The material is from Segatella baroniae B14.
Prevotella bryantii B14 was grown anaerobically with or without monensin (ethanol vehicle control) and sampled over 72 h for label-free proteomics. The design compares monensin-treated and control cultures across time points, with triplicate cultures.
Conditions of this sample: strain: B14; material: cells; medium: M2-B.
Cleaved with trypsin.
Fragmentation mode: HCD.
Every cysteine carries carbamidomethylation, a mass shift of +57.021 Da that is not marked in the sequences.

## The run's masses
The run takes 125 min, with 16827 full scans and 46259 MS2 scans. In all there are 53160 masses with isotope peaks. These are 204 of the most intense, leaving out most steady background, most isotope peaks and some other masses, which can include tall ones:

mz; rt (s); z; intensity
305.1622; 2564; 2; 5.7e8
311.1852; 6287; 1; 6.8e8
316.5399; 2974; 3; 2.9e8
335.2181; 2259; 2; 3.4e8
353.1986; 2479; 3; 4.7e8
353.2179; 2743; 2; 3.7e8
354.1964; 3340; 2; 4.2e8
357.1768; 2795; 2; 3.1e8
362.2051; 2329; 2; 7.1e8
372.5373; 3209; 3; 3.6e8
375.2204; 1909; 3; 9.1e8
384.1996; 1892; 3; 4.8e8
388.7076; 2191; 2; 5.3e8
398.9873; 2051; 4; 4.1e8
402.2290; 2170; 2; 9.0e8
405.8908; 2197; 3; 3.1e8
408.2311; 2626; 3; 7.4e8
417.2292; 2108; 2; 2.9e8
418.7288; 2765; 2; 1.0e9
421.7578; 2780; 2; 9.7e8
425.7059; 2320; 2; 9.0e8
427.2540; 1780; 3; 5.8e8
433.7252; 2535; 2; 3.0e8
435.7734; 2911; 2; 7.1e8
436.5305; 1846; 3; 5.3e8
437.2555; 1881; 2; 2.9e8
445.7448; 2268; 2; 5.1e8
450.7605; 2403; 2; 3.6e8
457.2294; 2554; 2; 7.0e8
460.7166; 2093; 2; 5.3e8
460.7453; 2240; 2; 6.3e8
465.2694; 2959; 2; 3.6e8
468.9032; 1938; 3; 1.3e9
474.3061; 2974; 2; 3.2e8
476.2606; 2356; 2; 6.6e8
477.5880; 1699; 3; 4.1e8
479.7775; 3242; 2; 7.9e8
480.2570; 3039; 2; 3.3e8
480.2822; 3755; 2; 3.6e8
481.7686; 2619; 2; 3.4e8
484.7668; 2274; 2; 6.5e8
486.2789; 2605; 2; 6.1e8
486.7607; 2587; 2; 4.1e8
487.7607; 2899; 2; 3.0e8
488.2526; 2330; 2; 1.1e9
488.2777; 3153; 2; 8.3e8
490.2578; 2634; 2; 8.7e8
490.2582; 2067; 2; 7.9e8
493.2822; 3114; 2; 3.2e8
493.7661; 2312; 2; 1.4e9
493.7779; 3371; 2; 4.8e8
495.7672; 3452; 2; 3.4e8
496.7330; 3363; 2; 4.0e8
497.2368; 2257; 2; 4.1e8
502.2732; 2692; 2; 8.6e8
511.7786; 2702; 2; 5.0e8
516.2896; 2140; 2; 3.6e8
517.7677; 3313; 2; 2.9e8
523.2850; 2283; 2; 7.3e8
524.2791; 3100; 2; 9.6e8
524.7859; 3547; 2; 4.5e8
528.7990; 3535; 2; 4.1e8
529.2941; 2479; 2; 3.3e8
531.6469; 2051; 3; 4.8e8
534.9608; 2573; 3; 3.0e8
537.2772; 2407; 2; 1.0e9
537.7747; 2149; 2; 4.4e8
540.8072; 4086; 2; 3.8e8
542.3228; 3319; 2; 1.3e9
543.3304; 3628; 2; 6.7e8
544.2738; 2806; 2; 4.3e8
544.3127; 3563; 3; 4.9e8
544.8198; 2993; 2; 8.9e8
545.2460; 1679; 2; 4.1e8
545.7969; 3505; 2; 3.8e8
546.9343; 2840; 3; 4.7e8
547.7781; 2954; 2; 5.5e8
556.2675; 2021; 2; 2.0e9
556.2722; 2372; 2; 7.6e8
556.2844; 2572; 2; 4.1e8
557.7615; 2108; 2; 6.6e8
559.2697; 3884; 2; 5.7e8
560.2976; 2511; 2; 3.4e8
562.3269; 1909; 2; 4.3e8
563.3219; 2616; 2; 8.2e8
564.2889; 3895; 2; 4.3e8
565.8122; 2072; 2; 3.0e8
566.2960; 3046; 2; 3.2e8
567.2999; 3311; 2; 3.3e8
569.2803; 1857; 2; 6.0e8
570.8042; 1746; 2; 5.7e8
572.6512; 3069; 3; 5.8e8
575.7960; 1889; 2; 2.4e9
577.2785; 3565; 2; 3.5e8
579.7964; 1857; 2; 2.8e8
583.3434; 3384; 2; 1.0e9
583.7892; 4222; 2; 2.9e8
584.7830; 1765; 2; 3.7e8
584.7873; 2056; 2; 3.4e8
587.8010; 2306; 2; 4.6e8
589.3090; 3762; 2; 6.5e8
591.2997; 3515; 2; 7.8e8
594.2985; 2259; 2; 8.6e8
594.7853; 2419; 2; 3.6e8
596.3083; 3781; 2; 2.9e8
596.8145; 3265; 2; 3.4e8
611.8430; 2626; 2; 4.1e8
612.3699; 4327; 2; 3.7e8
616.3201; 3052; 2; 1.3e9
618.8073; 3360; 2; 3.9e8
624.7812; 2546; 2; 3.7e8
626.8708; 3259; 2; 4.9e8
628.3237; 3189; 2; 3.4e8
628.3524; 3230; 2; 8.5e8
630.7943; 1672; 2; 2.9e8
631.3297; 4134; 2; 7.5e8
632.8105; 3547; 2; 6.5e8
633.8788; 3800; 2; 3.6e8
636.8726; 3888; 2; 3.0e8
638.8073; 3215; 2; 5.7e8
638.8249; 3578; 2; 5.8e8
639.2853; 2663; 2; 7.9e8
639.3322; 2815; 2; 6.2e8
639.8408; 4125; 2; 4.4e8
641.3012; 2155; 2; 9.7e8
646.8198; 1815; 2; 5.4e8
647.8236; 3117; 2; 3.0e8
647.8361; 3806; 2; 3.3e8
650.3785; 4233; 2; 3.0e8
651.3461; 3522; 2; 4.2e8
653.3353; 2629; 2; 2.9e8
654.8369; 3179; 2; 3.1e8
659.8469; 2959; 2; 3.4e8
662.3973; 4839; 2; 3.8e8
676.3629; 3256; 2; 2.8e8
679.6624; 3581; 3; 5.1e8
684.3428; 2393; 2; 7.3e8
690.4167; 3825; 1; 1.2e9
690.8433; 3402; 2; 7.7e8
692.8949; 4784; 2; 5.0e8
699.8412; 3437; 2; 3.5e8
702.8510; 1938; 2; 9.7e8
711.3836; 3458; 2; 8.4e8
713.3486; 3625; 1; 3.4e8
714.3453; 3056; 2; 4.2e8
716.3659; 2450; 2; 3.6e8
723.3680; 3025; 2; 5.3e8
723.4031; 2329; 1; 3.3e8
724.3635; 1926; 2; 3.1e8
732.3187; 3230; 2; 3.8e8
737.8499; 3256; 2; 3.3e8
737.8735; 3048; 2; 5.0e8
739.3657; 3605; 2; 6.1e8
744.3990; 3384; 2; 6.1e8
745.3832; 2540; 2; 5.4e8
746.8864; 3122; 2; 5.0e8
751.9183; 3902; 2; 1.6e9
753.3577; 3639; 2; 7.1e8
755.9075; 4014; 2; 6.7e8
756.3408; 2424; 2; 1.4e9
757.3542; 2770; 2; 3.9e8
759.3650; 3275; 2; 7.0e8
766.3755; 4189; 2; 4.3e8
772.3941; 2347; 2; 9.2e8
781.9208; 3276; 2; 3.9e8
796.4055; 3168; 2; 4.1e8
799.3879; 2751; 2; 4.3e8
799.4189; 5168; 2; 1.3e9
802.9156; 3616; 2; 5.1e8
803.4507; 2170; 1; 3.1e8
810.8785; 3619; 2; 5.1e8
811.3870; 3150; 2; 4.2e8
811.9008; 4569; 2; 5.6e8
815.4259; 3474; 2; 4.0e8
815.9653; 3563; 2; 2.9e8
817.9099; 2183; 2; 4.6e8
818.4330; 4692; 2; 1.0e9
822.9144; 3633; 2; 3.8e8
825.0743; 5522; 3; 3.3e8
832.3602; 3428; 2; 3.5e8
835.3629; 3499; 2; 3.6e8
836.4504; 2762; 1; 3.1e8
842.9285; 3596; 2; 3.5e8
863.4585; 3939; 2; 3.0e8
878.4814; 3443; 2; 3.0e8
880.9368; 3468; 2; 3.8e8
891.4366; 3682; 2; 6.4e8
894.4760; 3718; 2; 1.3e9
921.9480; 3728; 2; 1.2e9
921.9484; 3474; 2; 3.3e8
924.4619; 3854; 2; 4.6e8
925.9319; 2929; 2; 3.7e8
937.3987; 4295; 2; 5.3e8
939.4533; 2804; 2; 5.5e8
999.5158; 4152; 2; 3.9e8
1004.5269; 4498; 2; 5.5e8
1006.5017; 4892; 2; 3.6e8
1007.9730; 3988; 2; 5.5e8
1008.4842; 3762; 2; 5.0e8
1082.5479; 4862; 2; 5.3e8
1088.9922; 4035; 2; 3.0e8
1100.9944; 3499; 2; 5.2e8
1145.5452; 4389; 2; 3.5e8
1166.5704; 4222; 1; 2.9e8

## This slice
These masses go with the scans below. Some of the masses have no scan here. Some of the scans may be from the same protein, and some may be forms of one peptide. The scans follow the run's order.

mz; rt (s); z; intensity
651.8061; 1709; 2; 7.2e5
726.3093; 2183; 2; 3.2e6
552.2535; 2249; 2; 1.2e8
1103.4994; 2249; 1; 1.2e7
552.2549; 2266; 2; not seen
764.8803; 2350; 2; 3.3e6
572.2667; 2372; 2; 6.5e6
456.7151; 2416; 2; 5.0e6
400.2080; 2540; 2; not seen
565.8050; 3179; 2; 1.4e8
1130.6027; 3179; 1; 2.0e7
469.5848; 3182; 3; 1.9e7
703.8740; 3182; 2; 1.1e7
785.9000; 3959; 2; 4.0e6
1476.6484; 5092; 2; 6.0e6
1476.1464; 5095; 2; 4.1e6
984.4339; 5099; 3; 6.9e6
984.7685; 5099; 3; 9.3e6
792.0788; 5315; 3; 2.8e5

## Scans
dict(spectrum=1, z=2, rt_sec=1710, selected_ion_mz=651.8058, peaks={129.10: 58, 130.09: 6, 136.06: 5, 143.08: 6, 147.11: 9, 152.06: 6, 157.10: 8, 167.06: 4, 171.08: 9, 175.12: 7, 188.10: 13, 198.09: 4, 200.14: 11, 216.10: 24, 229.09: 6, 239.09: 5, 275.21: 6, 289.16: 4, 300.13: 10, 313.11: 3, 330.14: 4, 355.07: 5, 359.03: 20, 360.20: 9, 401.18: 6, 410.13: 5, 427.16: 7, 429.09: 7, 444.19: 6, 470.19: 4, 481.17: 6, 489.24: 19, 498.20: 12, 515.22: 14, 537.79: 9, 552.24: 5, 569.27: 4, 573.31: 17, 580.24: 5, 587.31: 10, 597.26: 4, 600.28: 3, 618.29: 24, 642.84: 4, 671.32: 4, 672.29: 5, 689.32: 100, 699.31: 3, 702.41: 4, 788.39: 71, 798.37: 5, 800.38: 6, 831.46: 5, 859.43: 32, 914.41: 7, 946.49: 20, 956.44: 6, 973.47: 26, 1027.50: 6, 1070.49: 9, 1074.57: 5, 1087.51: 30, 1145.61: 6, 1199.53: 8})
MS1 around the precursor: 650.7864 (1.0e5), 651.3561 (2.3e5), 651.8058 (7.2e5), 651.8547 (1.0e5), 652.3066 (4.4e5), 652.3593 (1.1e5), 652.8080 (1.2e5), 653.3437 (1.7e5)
Fragment assignments: 175.12: y1, 188.10: a2, 198.09: b2-H2O, 216.10: b2, 229.09: internal NN, 289.16: y2, 300.13: internal NNA, 313.11: b3-NH3, 330.14: b3, 360.20: y3, 401.18: internal TNNA, 427.16: b4-NH3, 444.19: b4, 489.24: y4, 498.20: b5-NH3, 515.22: b5, 597.26: b6-NH3, 618.29: y5, 671.32: y6-H2O, 672.29: y6-NH3, 689.32: y6, 788.39: y7, 859.43: y8, 956.44: y9-NH3, 973.47: y9, 1070.49: y10-NH3, 1087.51: y10
Candidates, best first: {"NTNNAVAEEANR": "confident"}

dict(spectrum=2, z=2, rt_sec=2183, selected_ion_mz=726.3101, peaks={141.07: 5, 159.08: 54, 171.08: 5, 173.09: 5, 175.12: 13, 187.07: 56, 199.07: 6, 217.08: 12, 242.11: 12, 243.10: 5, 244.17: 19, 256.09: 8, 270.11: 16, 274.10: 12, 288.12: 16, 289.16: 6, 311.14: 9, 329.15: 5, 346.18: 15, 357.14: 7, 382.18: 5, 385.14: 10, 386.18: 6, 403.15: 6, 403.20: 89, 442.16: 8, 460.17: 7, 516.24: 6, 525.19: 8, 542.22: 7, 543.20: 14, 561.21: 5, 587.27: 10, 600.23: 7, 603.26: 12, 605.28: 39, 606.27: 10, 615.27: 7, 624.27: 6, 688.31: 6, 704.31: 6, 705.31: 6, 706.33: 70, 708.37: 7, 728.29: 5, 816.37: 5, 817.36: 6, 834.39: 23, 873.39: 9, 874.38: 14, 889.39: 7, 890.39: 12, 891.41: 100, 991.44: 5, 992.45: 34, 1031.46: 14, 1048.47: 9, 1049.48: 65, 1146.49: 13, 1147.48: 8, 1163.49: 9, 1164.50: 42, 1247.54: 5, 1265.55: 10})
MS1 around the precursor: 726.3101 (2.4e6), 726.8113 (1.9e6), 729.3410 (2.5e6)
Fragment assignments: no assignments
Candidates, best first: unassigned

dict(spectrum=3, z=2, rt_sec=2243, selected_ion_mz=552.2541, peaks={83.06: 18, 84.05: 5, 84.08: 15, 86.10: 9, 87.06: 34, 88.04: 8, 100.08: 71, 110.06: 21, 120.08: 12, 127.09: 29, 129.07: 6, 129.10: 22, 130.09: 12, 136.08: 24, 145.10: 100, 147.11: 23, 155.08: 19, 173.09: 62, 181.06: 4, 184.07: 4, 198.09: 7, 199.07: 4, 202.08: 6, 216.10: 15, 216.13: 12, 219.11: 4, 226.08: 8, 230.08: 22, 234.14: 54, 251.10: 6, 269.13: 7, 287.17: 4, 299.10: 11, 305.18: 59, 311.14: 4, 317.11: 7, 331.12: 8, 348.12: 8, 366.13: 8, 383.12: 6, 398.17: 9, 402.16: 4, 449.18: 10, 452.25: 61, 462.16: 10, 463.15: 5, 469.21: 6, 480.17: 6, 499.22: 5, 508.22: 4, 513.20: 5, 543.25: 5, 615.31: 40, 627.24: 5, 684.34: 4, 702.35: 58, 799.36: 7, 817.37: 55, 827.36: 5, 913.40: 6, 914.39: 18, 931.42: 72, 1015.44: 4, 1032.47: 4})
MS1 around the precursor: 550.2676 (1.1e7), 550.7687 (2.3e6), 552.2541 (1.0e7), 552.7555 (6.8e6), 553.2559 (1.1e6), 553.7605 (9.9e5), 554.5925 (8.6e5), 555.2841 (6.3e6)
Fragment assignments: 84.08: K-NH3 immonium, 87.06: N immonium, 88.04: D immonium, 120.08: F immonium, 129.10: y1-H2O, 130.09: y1-NH3, 136.08: Y immonium, 145.10: a2, 147.11: y1, 155.08: b2-H2O, 173.09: b2, 198.09: internal TN-H2O, 202.08: internal ND-CO, 216.10: internal TN, 216.13: y2-H2O, 219.11: internal FA, 230.08: internal ND, 234.14: y2, 251.10: internal SY, 269.13: b3-H2O, 287.17: y3-H2O, 299.10: internal NDS-H2O, 305.18: y3, 311.14: internal YF, 317.11: internal NDS, 331.12: internal TND, 348.12: internal DSY-H2O, 366.13: internal DSY, 398.17: internal SYF, 402.16: b4, 452.25: y4, 469.21: internal SYFA, 480.17: internal NDSY, 508.22: y9-NH3++, 513.20: internal DSYF, 543.25: precursor-H2O++, 615.31: y5, 684.34: y6-H2O, 702.35: y6, 799.36: y7-H2O, 817.37: y7, 913.40: y8-H2O, 914.39: y8-NH3, 931.42: y8, 1015.44: y9-NH3, 1032.47: y9
Candidates, best first: {"ATNDSYFASK": "confident"}

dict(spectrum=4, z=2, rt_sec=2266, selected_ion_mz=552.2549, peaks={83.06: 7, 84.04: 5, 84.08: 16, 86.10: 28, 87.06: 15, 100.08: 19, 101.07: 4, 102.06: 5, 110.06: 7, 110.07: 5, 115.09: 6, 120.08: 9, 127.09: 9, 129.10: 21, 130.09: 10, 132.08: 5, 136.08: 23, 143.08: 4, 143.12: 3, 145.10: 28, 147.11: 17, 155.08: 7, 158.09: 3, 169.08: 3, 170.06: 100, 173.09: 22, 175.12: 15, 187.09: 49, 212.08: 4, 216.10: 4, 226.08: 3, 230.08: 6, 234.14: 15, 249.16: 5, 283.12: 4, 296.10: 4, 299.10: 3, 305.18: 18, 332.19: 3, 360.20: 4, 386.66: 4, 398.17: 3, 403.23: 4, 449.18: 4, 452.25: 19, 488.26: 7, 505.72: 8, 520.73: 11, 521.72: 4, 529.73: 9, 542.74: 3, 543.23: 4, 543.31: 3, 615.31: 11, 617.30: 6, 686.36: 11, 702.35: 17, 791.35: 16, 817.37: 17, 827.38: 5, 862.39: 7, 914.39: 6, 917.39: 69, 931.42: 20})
The same precursor as scan 3 and at about the same time. Recurring here: that scan's y1, y2, y3, y4, y5, y6, y7 and y8.
Fragment assignments: 84.08: K-NH3 immonium, 87.06: N immonium, 120.08: F immonium, 129.10: y1-H2O, 130.09: y1-NH3, 136.08: Y immonium, 145.10: a2, 147.11: y1, 155.08: b2-H2O, 173.09: b2, 234.14: y2, 305.18: y3, 398.17: internal SYF, 452.25: y4, 615.31: y5, 702.35: y6, 817.37: y7, 914.39: y8-NH3, 931.42: y8
Candidates, best first: {"ATNDSYFASK": "confident"}

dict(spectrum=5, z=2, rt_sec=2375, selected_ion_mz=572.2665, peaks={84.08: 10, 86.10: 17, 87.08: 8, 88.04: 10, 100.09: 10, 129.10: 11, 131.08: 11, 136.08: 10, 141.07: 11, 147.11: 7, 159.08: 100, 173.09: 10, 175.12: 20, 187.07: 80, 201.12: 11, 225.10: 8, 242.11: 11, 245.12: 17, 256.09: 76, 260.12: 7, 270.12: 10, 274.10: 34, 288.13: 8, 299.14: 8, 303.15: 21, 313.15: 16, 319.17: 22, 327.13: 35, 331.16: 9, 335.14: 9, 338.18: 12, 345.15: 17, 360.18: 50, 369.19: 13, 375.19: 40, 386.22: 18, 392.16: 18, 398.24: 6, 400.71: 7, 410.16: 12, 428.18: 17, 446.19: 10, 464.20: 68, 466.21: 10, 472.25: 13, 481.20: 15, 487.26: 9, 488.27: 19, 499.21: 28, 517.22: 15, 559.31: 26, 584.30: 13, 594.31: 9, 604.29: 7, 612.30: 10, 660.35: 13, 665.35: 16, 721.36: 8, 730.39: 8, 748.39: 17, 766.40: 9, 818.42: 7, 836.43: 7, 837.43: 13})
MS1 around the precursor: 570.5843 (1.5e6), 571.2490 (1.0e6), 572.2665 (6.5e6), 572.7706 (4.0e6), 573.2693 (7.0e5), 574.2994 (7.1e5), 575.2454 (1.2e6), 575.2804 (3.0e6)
Fragment assignments: no assignments
Candidates, best first: no confident match

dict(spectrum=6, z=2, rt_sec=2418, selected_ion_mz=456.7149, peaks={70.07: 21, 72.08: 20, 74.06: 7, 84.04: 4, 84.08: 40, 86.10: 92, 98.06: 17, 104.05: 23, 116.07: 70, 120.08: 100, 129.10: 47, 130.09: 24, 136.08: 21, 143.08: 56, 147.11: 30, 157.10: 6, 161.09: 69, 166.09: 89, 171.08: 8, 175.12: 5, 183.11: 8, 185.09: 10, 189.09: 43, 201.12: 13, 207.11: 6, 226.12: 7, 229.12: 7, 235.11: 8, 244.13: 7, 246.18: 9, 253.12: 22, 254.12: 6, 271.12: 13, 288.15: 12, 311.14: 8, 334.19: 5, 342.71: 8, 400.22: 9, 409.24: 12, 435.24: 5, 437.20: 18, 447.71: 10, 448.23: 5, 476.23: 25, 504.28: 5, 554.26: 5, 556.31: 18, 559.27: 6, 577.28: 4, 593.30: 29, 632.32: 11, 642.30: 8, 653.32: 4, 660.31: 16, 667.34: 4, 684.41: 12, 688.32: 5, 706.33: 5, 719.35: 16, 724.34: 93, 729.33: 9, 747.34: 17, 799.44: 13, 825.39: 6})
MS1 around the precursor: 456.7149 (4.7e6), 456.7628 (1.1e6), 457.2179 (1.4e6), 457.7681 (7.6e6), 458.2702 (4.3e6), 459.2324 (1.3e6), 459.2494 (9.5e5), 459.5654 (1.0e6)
Fragment assignments: 70.07: P immonium, 74.06: T immonium, 104.05: M immonium, 120.08: F immonium, 157.10: internal PS-CO, 161.09: a2, 166.09: y1, 171.08: b2-H2O, 185.09: internal PS, 189.09: b2, 235.11: y2-H2O, 253.12: y2, 288.15: y5-H2O++, 437.20: y4, 447.71: precursor-H2O++, 448.23: a4, 476.23: b4, 593.30: y5, 632.32: a6, 642.30: b6-H2O, 660.31: b6, 706.33: y6-H2O, 719.35: a7, 724.34: y6, 729.33: b7-H2O, 747.34: b7, 825.39: y7
Candidates, best first: {"STMRPSSF": "confident"}

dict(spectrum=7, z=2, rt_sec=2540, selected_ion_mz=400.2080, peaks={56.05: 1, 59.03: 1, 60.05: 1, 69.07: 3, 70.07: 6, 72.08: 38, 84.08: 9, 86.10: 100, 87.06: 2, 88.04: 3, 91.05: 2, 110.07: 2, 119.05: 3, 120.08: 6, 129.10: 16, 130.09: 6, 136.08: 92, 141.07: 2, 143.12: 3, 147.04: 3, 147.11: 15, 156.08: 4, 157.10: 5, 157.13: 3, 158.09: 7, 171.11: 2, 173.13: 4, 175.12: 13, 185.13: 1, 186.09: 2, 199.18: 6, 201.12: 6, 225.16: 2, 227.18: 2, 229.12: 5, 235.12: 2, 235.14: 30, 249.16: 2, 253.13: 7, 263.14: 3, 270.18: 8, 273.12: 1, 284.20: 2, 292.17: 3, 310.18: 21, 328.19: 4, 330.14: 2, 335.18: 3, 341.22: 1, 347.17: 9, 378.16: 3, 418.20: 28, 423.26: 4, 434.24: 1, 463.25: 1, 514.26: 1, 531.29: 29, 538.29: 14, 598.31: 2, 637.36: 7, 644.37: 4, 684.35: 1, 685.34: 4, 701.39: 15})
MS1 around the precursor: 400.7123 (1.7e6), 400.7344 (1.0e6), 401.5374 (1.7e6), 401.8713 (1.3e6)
Fragment assignments: no assignments
Candidates, best first: unidentified
A peptide near this m/z would explain some peaks: VGILAGDR [z=2] - 157.10: b2, 175.12: y1, 270.18: b3, 347.17: y3, 418.20: y4, 531.29: y5, 644.37: y6, 701.39: y7

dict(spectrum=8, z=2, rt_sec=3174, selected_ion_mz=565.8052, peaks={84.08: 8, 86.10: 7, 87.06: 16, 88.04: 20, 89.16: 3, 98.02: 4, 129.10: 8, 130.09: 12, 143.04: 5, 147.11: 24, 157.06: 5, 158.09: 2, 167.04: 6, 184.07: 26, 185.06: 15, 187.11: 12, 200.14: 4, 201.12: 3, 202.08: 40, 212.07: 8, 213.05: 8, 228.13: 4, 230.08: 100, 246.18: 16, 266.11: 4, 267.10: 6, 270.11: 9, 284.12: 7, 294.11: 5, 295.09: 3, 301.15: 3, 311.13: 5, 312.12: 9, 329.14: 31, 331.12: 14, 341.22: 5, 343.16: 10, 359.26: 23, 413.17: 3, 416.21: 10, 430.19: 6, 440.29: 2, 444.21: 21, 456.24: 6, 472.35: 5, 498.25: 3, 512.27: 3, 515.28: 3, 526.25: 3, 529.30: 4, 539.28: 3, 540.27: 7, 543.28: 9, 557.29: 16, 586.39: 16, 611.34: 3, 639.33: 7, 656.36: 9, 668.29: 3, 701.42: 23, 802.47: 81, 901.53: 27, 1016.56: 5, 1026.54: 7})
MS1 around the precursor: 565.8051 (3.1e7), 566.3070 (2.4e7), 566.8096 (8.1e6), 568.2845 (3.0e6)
Fragment assignments: 84.08: K-NH3 immonium, 86.10: L/I immonium, 87.06: a1, 88.04: D immonium, 129.10: y1-H2O, 130.09: y1-NH3, 147.11: y1, 200.14: internal NI-CO, 201.12: internal VT, 202.08: a2, 212.07: b2-H2O, 213.05: b2-NH3, 228.13: internal NI, 230.08: b2, 246.18: y2, 301.15: a3, 311.13: b3-H2O, 312.12: b3-NH3, 329.14: b3, 331.12: internal TDN, 341.22: internal NIL, 343.16: internal DNI, 359.26: y3, 413.17: b4-NH3, 430.19: b4, 440.29: internal NILV, 444.21: internal TDNI, 456.24: internal DNIL, 472.35: y4, 557.29: precursor-NH3++, 586.39: y5, 701.42: y6, 802.47: y7, 901.53: y8, 1016.56: y9
Candidates, best first: {"NDVTDNILVK": "confident"}

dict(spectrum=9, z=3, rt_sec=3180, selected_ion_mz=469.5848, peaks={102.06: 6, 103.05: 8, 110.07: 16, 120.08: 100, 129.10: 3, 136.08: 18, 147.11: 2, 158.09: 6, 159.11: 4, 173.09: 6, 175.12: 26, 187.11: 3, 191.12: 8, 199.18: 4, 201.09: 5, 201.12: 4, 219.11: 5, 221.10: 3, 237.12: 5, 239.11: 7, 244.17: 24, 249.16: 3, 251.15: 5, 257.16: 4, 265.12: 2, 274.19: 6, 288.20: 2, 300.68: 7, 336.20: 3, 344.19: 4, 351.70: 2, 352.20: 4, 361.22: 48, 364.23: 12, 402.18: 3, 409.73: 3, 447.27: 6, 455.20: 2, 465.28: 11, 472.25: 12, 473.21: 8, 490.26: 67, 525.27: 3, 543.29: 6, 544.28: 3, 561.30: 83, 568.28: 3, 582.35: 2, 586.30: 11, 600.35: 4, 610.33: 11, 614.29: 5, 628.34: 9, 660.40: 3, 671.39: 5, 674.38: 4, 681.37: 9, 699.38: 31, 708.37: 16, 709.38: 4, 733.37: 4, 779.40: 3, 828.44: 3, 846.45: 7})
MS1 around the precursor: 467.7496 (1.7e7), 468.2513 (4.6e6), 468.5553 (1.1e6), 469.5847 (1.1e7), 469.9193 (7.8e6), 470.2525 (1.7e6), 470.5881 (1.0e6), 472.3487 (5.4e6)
Fragment assignments: 102.06: E immonium, 110.07: H immonium, 120.08: F immonium, 136.08: Y immonium, 158.09: y1-NH3, 159.11: internal SV-CO, 173.09: internal AE-CO, 175.12: y1, 187.11: internal SV, 191.12: internal AF-CO, 199.18: a2, 201.09: internal AE, 219.11: internal AF, 221.10: internal HT-H2O, 237.12: y4-NH3++, 239.11: internal HT, 251.15: internal IH, 257.16: y2-NH3, 265.12: internal TY, 274.19: y2, 344.19: y3-NH3, 352.20: internal IHT, 361.22: y3, 364.23: b3, 402.18: internal HTY, 447.27: b4-H2O, 465.28: b4, 472.25: y4-H2O, 473.21: internal HTYA, 490.26: y4, 543.29: y5-H2O, 561.30: y5, 600.35: a5, 610.33: b5-H2O, 628.34: b5, 671.39: a6, 681.37: b6-H2O, 699.38: b6, 708.37: y6, 779.40: y7, 828.44: b7-H2O, 846.45: b7
Candidates, best first: {"IIHTYAFAESVR": "confident"}

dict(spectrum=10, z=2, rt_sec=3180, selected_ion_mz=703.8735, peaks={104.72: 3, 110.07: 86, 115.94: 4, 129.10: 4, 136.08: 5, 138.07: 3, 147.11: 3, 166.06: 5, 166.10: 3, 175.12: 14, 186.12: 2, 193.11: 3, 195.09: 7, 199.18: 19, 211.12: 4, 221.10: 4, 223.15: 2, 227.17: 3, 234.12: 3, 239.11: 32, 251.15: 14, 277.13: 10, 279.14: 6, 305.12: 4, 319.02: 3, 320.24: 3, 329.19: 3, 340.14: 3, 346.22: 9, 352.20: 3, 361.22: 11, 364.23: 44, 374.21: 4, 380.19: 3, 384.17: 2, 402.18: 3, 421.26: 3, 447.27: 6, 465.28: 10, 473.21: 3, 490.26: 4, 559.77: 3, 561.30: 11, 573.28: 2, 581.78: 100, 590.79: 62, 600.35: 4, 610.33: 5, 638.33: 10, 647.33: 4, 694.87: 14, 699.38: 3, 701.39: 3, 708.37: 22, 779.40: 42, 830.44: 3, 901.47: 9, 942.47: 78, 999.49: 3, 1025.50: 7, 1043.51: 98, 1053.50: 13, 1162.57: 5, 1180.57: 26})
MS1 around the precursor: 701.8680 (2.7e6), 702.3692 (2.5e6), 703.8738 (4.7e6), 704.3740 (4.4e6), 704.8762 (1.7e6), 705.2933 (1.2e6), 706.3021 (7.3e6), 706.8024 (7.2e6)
Same neutral mass as scan 9, in a different charge state and at about the same time. The peaks in common include scan 9's b4, b6, y1, y3, y4, y5, y6 and y7.
Fragment assignments: 110.07: H immonium, 136.08: Y immonium, 175.12: y1, 199.18: a2, 211.12: internal HT-CO, 221.10: internal HT-H2O, 223.15: internal IH-CO, 227.17: b2, 239.11: internal HT, 251.15: internal IH, 346.22: b3-H2O, 352.20: internal IHT, 361.22: y3, 364.23: b3, 384.17: internal HTY-H2O, 402.18: internal HTY, 447.27: b4-H2O, 465.28: b4, 490.26: y4, 561.30: y5, 581.78: y10-H2O++, 590.79: y10++, 610.33: b5-H2O, 638.33: y11-H2O++, 647.33: y11++, 694.87: precursor-H2O++, 699.38: b6, 708.37: y6, 779.40: y7, 942.47: y8, 1025.50: y9-H2O, 1043.51: y9, 1162.57: y10-H2O, 1180.57: y10
Candidates, best first: {"IIHTYAFAESVR": "confident"}

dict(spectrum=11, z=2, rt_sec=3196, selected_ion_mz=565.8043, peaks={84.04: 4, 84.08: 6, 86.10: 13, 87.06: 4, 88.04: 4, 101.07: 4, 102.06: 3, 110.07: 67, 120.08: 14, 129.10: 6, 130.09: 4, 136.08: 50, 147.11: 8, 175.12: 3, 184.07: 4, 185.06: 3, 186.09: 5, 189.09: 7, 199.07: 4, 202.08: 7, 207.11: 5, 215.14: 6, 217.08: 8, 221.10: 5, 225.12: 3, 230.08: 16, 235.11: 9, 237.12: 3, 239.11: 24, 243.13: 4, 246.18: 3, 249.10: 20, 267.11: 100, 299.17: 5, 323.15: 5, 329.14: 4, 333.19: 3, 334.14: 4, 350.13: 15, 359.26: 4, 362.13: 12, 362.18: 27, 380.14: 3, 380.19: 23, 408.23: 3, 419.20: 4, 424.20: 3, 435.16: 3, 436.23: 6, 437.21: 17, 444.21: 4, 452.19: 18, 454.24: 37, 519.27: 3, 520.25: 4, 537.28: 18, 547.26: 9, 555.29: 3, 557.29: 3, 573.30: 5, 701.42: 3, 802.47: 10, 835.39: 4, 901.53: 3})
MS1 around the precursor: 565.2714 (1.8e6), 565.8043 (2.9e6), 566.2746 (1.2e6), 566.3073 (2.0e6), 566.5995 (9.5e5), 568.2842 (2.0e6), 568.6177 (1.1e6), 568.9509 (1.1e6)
The same precursor as scan 8 and at about the same time. The peaks in common include scan 8's b2, b3, y1, y2, y3, y6, y7 and y8.
Fragment assignments: 84.08: K-NH3 immonium, 86.10: L/I immonium, 87.06: a1, 88.04: D immonium, 129.10: y1-H2O, 130.09: y1-NH3, 147.11: y1, 202.08: a2, 230.08: b2, 246.18: y2, 329.14: b3, 359.26: y3, 557.29: precursor-NH3++, 701.42: y6, 802.47: y7, 901.53: y8
Candidates, best first: {"NDVTDNILVK": "fairly confident"}

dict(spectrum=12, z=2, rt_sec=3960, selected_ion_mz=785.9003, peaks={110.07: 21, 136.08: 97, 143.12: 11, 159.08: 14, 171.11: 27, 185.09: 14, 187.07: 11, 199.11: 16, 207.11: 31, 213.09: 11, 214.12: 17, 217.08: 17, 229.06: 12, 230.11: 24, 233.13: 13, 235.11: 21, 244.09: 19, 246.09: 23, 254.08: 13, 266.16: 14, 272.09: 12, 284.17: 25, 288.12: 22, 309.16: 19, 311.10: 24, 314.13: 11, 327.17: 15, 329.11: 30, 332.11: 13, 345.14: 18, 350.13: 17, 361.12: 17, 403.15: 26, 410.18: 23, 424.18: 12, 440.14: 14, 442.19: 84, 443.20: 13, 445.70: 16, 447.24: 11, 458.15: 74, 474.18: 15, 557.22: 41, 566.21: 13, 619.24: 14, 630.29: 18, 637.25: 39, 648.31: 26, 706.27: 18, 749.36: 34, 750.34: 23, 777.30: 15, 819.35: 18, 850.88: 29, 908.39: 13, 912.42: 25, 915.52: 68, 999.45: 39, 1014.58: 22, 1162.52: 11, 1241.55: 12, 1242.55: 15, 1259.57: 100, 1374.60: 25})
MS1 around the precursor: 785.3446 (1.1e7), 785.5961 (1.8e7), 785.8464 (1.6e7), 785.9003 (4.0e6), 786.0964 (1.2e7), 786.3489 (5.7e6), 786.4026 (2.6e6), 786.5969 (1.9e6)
Fragment assignments: no assignments
Candidates, best first: unassigned
A peptide near this m/z would explain some peaks: YADTDAISAAVNMDPTQDPYSYTSNYHK [z=4] - 235.11: b2, 284.17: y2, 350.13: b3, 447.24: y3, 566.21: b5, 637.25: b6, 648.31: y5, 749.36: y6, 908.39: b9, 912.42: y7, 999.45: y8, 1162.52: y9, 1259.57: y10, 1374.60: y11

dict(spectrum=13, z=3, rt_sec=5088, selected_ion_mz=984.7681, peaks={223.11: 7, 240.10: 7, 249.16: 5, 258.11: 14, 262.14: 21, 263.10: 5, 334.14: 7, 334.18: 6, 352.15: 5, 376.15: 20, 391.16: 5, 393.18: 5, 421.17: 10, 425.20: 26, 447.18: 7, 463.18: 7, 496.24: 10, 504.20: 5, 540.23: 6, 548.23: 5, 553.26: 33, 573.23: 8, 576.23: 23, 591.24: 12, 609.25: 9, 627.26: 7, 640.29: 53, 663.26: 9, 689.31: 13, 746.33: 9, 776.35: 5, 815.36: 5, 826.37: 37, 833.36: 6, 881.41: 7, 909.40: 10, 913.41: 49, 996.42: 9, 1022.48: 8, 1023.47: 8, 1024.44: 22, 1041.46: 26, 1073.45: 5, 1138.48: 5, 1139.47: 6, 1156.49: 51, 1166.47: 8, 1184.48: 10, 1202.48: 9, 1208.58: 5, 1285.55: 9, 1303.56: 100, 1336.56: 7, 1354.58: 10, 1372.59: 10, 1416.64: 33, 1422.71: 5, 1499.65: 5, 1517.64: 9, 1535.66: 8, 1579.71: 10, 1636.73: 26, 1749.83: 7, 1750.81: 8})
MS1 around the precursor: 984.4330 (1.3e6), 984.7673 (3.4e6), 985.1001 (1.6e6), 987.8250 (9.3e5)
Fragment assignments: 258.11: b3-H2O, 262.14: y2, 263.10: internal FD, 334.14: internal TSY-H2O, 334.18: internal LGY, 352.15: internal TSY, 376.15: internal PYD, 391.16: internal FDQ, 421.17: b4-H2O, 425.20: y3, 447.18: internal PYDA, 496.24: y4, 540.23: b5, 553.26: y5, 576.23: internal PYDAE, 609.25: b6-H2O, 627.26: b6, 640.29: y6, 689.31: internal PYDAEL, 826.37: y7, 913.41: y8, 1024.44: y9-NH3, 1041.46: y9, 1073.45: b10, 1138.48: y10-H2O, 1139.47: y10-NH3, 1156.49: y10, 1184.48: b11-H2O, 1202.48: b11, 1285.55: y11-H2O, 1303.56: y11, 1354.58: b13-H2O, 1372.59: b13, 1416.64: y12, 1517.64: b14-H2O, 1535.66: b14, 1579.71: y13, 1636.73: y14, 1749.83: y15
Candidates, best first: {"STSYTSPYDAELGYIFDQSWSGAYDK at M+1": "confident"}

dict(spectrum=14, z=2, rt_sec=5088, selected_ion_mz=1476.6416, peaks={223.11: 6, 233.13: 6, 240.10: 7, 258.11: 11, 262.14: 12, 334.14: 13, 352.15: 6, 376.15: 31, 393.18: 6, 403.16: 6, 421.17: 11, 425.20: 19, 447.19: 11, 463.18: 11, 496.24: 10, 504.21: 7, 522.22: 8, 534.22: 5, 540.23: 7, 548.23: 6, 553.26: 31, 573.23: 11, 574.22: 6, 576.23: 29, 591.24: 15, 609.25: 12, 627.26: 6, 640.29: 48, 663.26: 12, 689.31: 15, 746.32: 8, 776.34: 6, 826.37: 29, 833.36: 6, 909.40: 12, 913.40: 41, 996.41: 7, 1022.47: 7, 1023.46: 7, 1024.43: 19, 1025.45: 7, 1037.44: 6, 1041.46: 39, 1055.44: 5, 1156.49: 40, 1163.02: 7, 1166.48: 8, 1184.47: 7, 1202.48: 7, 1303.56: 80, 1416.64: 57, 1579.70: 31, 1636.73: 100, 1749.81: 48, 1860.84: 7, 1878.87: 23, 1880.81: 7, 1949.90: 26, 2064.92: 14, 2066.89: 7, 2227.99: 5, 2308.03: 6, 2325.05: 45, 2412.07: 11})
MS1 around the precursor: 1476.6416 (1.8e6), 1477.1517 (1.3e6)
Fragment assignments: 258.11: b3-H2O, 262.14: y2, 334.14: internal TSY-H2O, 352.15: internal TSY, 376.15: internal PYD, 421.17: b4-H2O, 425.20: y3, 447.19: internal PYDA, 463.18: internal SPYD, 496.24: y4, 522.22: b5-H2O, 540.23: b5, 553.26: y5, 576.23: internal PYDAE, 609.25: b6-H2O, 627.26: b6, 640.29: y6, 689.31: internal PYDAEL, 826.37: y7, 913.40: y8, 1023.46: y9-H2O, 1024.43: y9-NH3, 1041.46: y9, 1055.44: b10-H2O, 1156.49: y10, 1163.02: y20++, 1184.47: b11-H2O, 1202.48: b11, 1303.56: y11, 1416.64: y12, 1579.70: y13, 1636.73: y14, 1749.81: y15, 1860.84: y16-H2O, 1878.87: y16, 1949.90: y17, 2064.92: y18, 2227.99: y19, 2308.03: y20-NH3, 2325.05: y20, 2412.07: y21
Candidates, best first: {"STSYTSPYDAELGYIFDQSWSGAYDK at M+1": "confident"}

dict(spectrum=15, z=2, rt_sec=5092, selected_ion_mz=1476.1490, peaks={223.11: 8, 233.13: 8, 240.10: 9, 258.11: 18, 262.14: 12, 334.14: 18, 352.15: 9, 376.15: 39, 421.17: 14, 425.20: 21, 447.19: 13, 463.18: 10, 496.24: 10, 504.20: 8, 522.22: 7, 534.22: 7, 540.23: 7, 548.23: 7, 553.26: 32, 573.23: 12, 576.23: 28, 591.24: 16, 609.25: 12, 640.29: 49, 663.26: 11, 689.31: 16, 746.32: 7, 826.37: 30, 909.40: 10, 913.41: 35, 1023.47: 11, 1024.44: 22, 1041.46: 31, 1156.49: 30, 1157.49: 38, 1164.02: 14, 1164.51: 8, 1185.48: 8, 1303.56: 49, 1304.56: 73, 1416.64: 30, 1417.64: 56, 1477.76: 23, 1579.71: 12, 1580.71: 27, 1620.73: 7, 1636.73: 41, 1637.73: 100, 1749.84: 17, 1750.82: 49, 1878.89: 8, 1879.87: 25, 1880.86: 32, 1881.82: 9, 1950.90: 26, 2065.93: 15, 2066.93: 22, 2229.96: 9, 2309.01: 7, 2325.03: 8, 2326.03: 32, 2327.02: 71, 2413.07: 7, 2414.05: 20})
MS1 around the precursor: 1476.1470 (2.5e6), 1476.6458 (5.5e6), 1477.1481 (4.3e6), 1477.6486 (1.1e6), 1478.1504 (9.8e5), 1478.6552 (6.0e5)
Fragment assignments: 258.11: b3-H2O, 262.14: y2, 334.14: internal TSY-H2O, 352.15: internal TSY, 376.15: internal PYD, 421.17: b4-H2O, 425.20: y3, 447.19: internal PYDA, 463.18: internal SPYD, 496.24: y4, 522.22: b5-H2O, 540.23: b5, 553.26: y5, 576.23: internal PYDAE, 609.25: b6-H2O, 640.29: y6, 689.31: internal PYDAEL, 826.37: y7, 913.41: y8, 1024.44: y9-NH3, 1041.46: y9, 1156.49: y10, 1157.49: y10 M+1, 1303.56: y11, 1304.56: y11 M+1, 1416.64: y12, 1579.71: y13, 1636.73: y14, 2325.03: y20
Candidates, best first: {"STSYTSPYDAELGYIFDQSWSGAYDK": "confident"}

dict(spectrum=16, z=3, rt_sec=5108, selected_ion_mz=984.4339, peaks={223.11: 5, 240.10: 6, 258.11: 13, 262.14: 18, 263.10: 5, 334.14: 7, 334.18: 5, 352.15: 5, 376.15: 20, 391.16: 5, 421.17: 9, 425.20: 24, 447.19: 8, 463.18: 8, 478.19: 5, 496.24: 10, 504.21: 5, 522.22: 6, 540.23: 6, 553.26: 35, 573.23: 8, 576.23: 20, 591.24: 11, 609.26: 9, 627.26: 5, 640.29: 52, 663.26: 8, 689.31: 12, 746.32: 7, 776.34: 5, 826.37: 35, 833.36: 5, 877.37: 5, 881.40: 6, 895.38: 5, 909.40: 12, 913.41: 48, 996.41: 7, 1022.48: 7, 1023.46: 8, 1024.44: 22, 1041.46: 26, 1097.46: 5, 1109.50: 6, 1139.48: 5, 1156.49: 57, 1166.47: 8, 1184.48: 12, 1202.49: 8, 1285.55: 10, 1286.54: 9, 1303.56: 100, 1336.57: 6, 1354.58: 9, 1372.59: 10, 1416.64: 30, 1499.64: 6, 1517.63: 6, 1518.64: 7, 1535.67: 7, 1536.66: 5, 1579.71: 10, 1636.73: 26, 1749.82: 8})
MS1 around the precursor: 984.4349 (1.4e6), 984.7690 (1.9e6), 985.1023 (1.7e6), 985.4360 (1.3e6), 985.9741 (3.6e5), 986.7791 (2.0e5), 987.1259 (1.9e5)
Same neutral mass as scan 15, in a different charge state and at about the same time. Shared peaks include that scan's y7, y8, y9, y10, y11, y12, y13 and y14.
Fragment assignments: 258.11: b3-H2O, 262.14: y2, 263.10: internal FD, 334.14: internal TSY-H2O, 334.18: internal LGY, 352.15: internal TSY, 376.15: internal PYD, 391.16: internal FDQ, 421.17: b4-H2O, 425.20: y3, 447.19: internal PYDA, 478.19: internal FDQS, 496.24: y4, 522.22: b5-H2O, 540.23: b5, 553.26: y5, 576.23: internal PYDAE, 609.26: b6-H2O, 627.26: b6, 640.29: y6, 689.31: internal PYDAEL, 826.37: y7, 913.41: y8, 1023.46: y9-H2O, 1024.44: y9-NH3, 1041.46: y9, 1156.49: y10, 1184.48: b11-H2O, 1202.49: b11, 1285.55: y11-H2O, 1286.54: y11-NH3, 1303.56: y11, 1354.58: b13-H2O, 1372.59: b13, 1416.64: y12, 1517.63: b14-H2O, 1518.64: b14-H2O M+1, 1579.71: y13, 1636.73: y14, 1749.82: y15
Candidates, best first: {"STSYTSPYDAELGYIFDQSWSGAYDK": "confident"}

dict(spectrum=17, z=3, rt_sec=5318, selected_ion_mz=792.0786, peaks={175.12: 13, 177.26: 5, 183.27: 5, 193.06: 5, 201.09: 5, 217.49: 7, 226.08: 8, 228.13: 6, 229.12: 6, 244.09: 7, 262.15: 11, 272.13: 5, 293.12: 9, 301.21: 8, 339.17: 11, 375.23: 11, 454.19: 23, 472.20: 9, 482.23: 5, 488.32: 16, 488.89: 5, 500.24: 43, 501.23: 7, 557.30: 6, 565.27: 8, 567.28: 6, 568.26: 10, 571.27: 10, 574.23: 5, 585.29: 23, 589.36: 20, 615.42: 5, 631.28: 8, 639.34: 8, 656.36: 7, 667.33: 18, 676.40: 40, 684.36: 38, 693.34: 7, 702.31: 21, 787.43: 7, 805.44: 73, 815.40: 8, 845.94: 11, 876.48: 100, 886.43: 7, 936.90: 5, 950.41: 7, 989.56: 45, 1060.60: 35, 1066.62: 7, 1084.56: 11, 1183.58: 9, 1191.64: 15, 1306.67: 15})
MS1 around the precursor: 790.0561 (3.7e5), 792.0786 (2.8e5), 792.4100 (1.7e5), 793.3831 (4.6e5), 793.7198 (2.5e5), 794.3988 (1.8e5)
Fragment assignments: 175.12: y1, 201.09: internal AE, 226.08: b2-H2O, 228.13: internal NL, 229.12: internal LD, 244.09: b2, 262.15: y2, 272.13: internal PSS, 339.17: b3-H2O, 375.23: y3, 454.19: b4-H2O, 472.20: b4, 488.32: y4, 500.24: internal PSSLD, 567.28: b5-H2O, 568.26: b5-NH3, 585.29: b5, 589.36: y5, 631.28: internal PSSLDM, 656.36: a6, 667.33: b6-NH3, 676.40: y6, 684.36: b6, 787.43: y7-H2O, 805.44: y7, 845.94: y16++, 876.48: y8, 989.56: y9, 1060.60: y10, 1183.58: b11, 1191.64: y11, 1306.67: y12
Candidates, best first: {"ENLDLVPSSLDMALAESTLISR": "confident"}

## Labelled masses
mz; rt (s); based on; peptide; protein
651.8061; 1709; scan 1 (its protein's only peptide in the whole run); NTNNAVAEEANR; Translocation and assembly module TamB C-terminal domain-containing protein (D8DWC3) (rests on one peptide)
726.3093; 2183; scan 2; unassigned; -
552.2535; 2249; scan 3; ATNDSYFASK; Peptidyl-prolyl cis-trans isomerase (D8DZA2)
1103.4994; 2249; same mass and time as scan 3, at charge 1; ATNDSYFASK; Peptidyl-prolyl cis-trans isomerase (D8DZA2)
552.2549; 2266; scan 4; ATNDSYFASK; Peptidyl-prolyl cis-trans isomerase (D8DZA2)
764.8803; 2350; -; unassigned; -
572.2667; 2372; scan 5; unassigned; -
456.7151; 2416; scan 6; STMRPSSF; Peptidyl-prolyl cis-trans isomerase (D8DZA2)
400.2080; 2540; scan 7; unassigned; -
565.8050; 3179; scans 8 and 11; NDVTDNILVK; Peptidyl-prolyl cis-trans isomerase (D8DZA2)
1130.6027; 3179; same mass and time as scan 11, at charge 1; NDVTDNILVK; Peptidyl-prolyl cis-trans isomerase (D8DZA2)
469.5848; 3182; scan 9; IIHTYAFAESVR; Peptidyl-prolyl cis-trans isomerase (D8DZA2)
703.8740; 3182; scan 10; IIHTYAFAESVR; Peptidyl-prolyl cis-trans isomerase (D8DZA2)
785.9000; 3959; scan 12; unassigned; -
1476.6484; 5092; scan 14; STSYTSPYDAELGYIFDQSWSGAYDK at M+1; Peptidyl-prolyl cis-trans isomerase (D8DZA2)
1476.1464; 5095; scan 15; STSYTSPYDAELGYIFDQSWSGAYDK; Peptidyl-prolyl cis-trans isomerase (D8DZA2)
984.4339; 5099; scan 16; STSYTSPYDAELGYIFDQSWSGAYDK; Peptidyl-prolyl cis-trans isomerase (D8DZA2)
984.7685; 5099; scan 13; STSYTSPYDAELGYIFDQSWSGAYDK at M+1; Peptidyl-prolyl cis-trans isomerase (D8DZA2)
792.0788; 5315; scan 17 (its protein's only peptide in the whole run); ENLDLVPSSLDMALAESTLISR; Sporulation initiation inhibitor protein Soj (D8DUW7) (rests on one peptide)

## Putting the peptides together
- Scans 3, 4, 6, 8, 9, 10, 11, 13, 14, 15 and 16: 5 peptides of Peptidyl-prolyl cis-trans isomerase (PBR_1214, D8DZA2, Segatella baroniae). These scans cover residues 37-46, 63-84 and 112-145 of its 220 residues.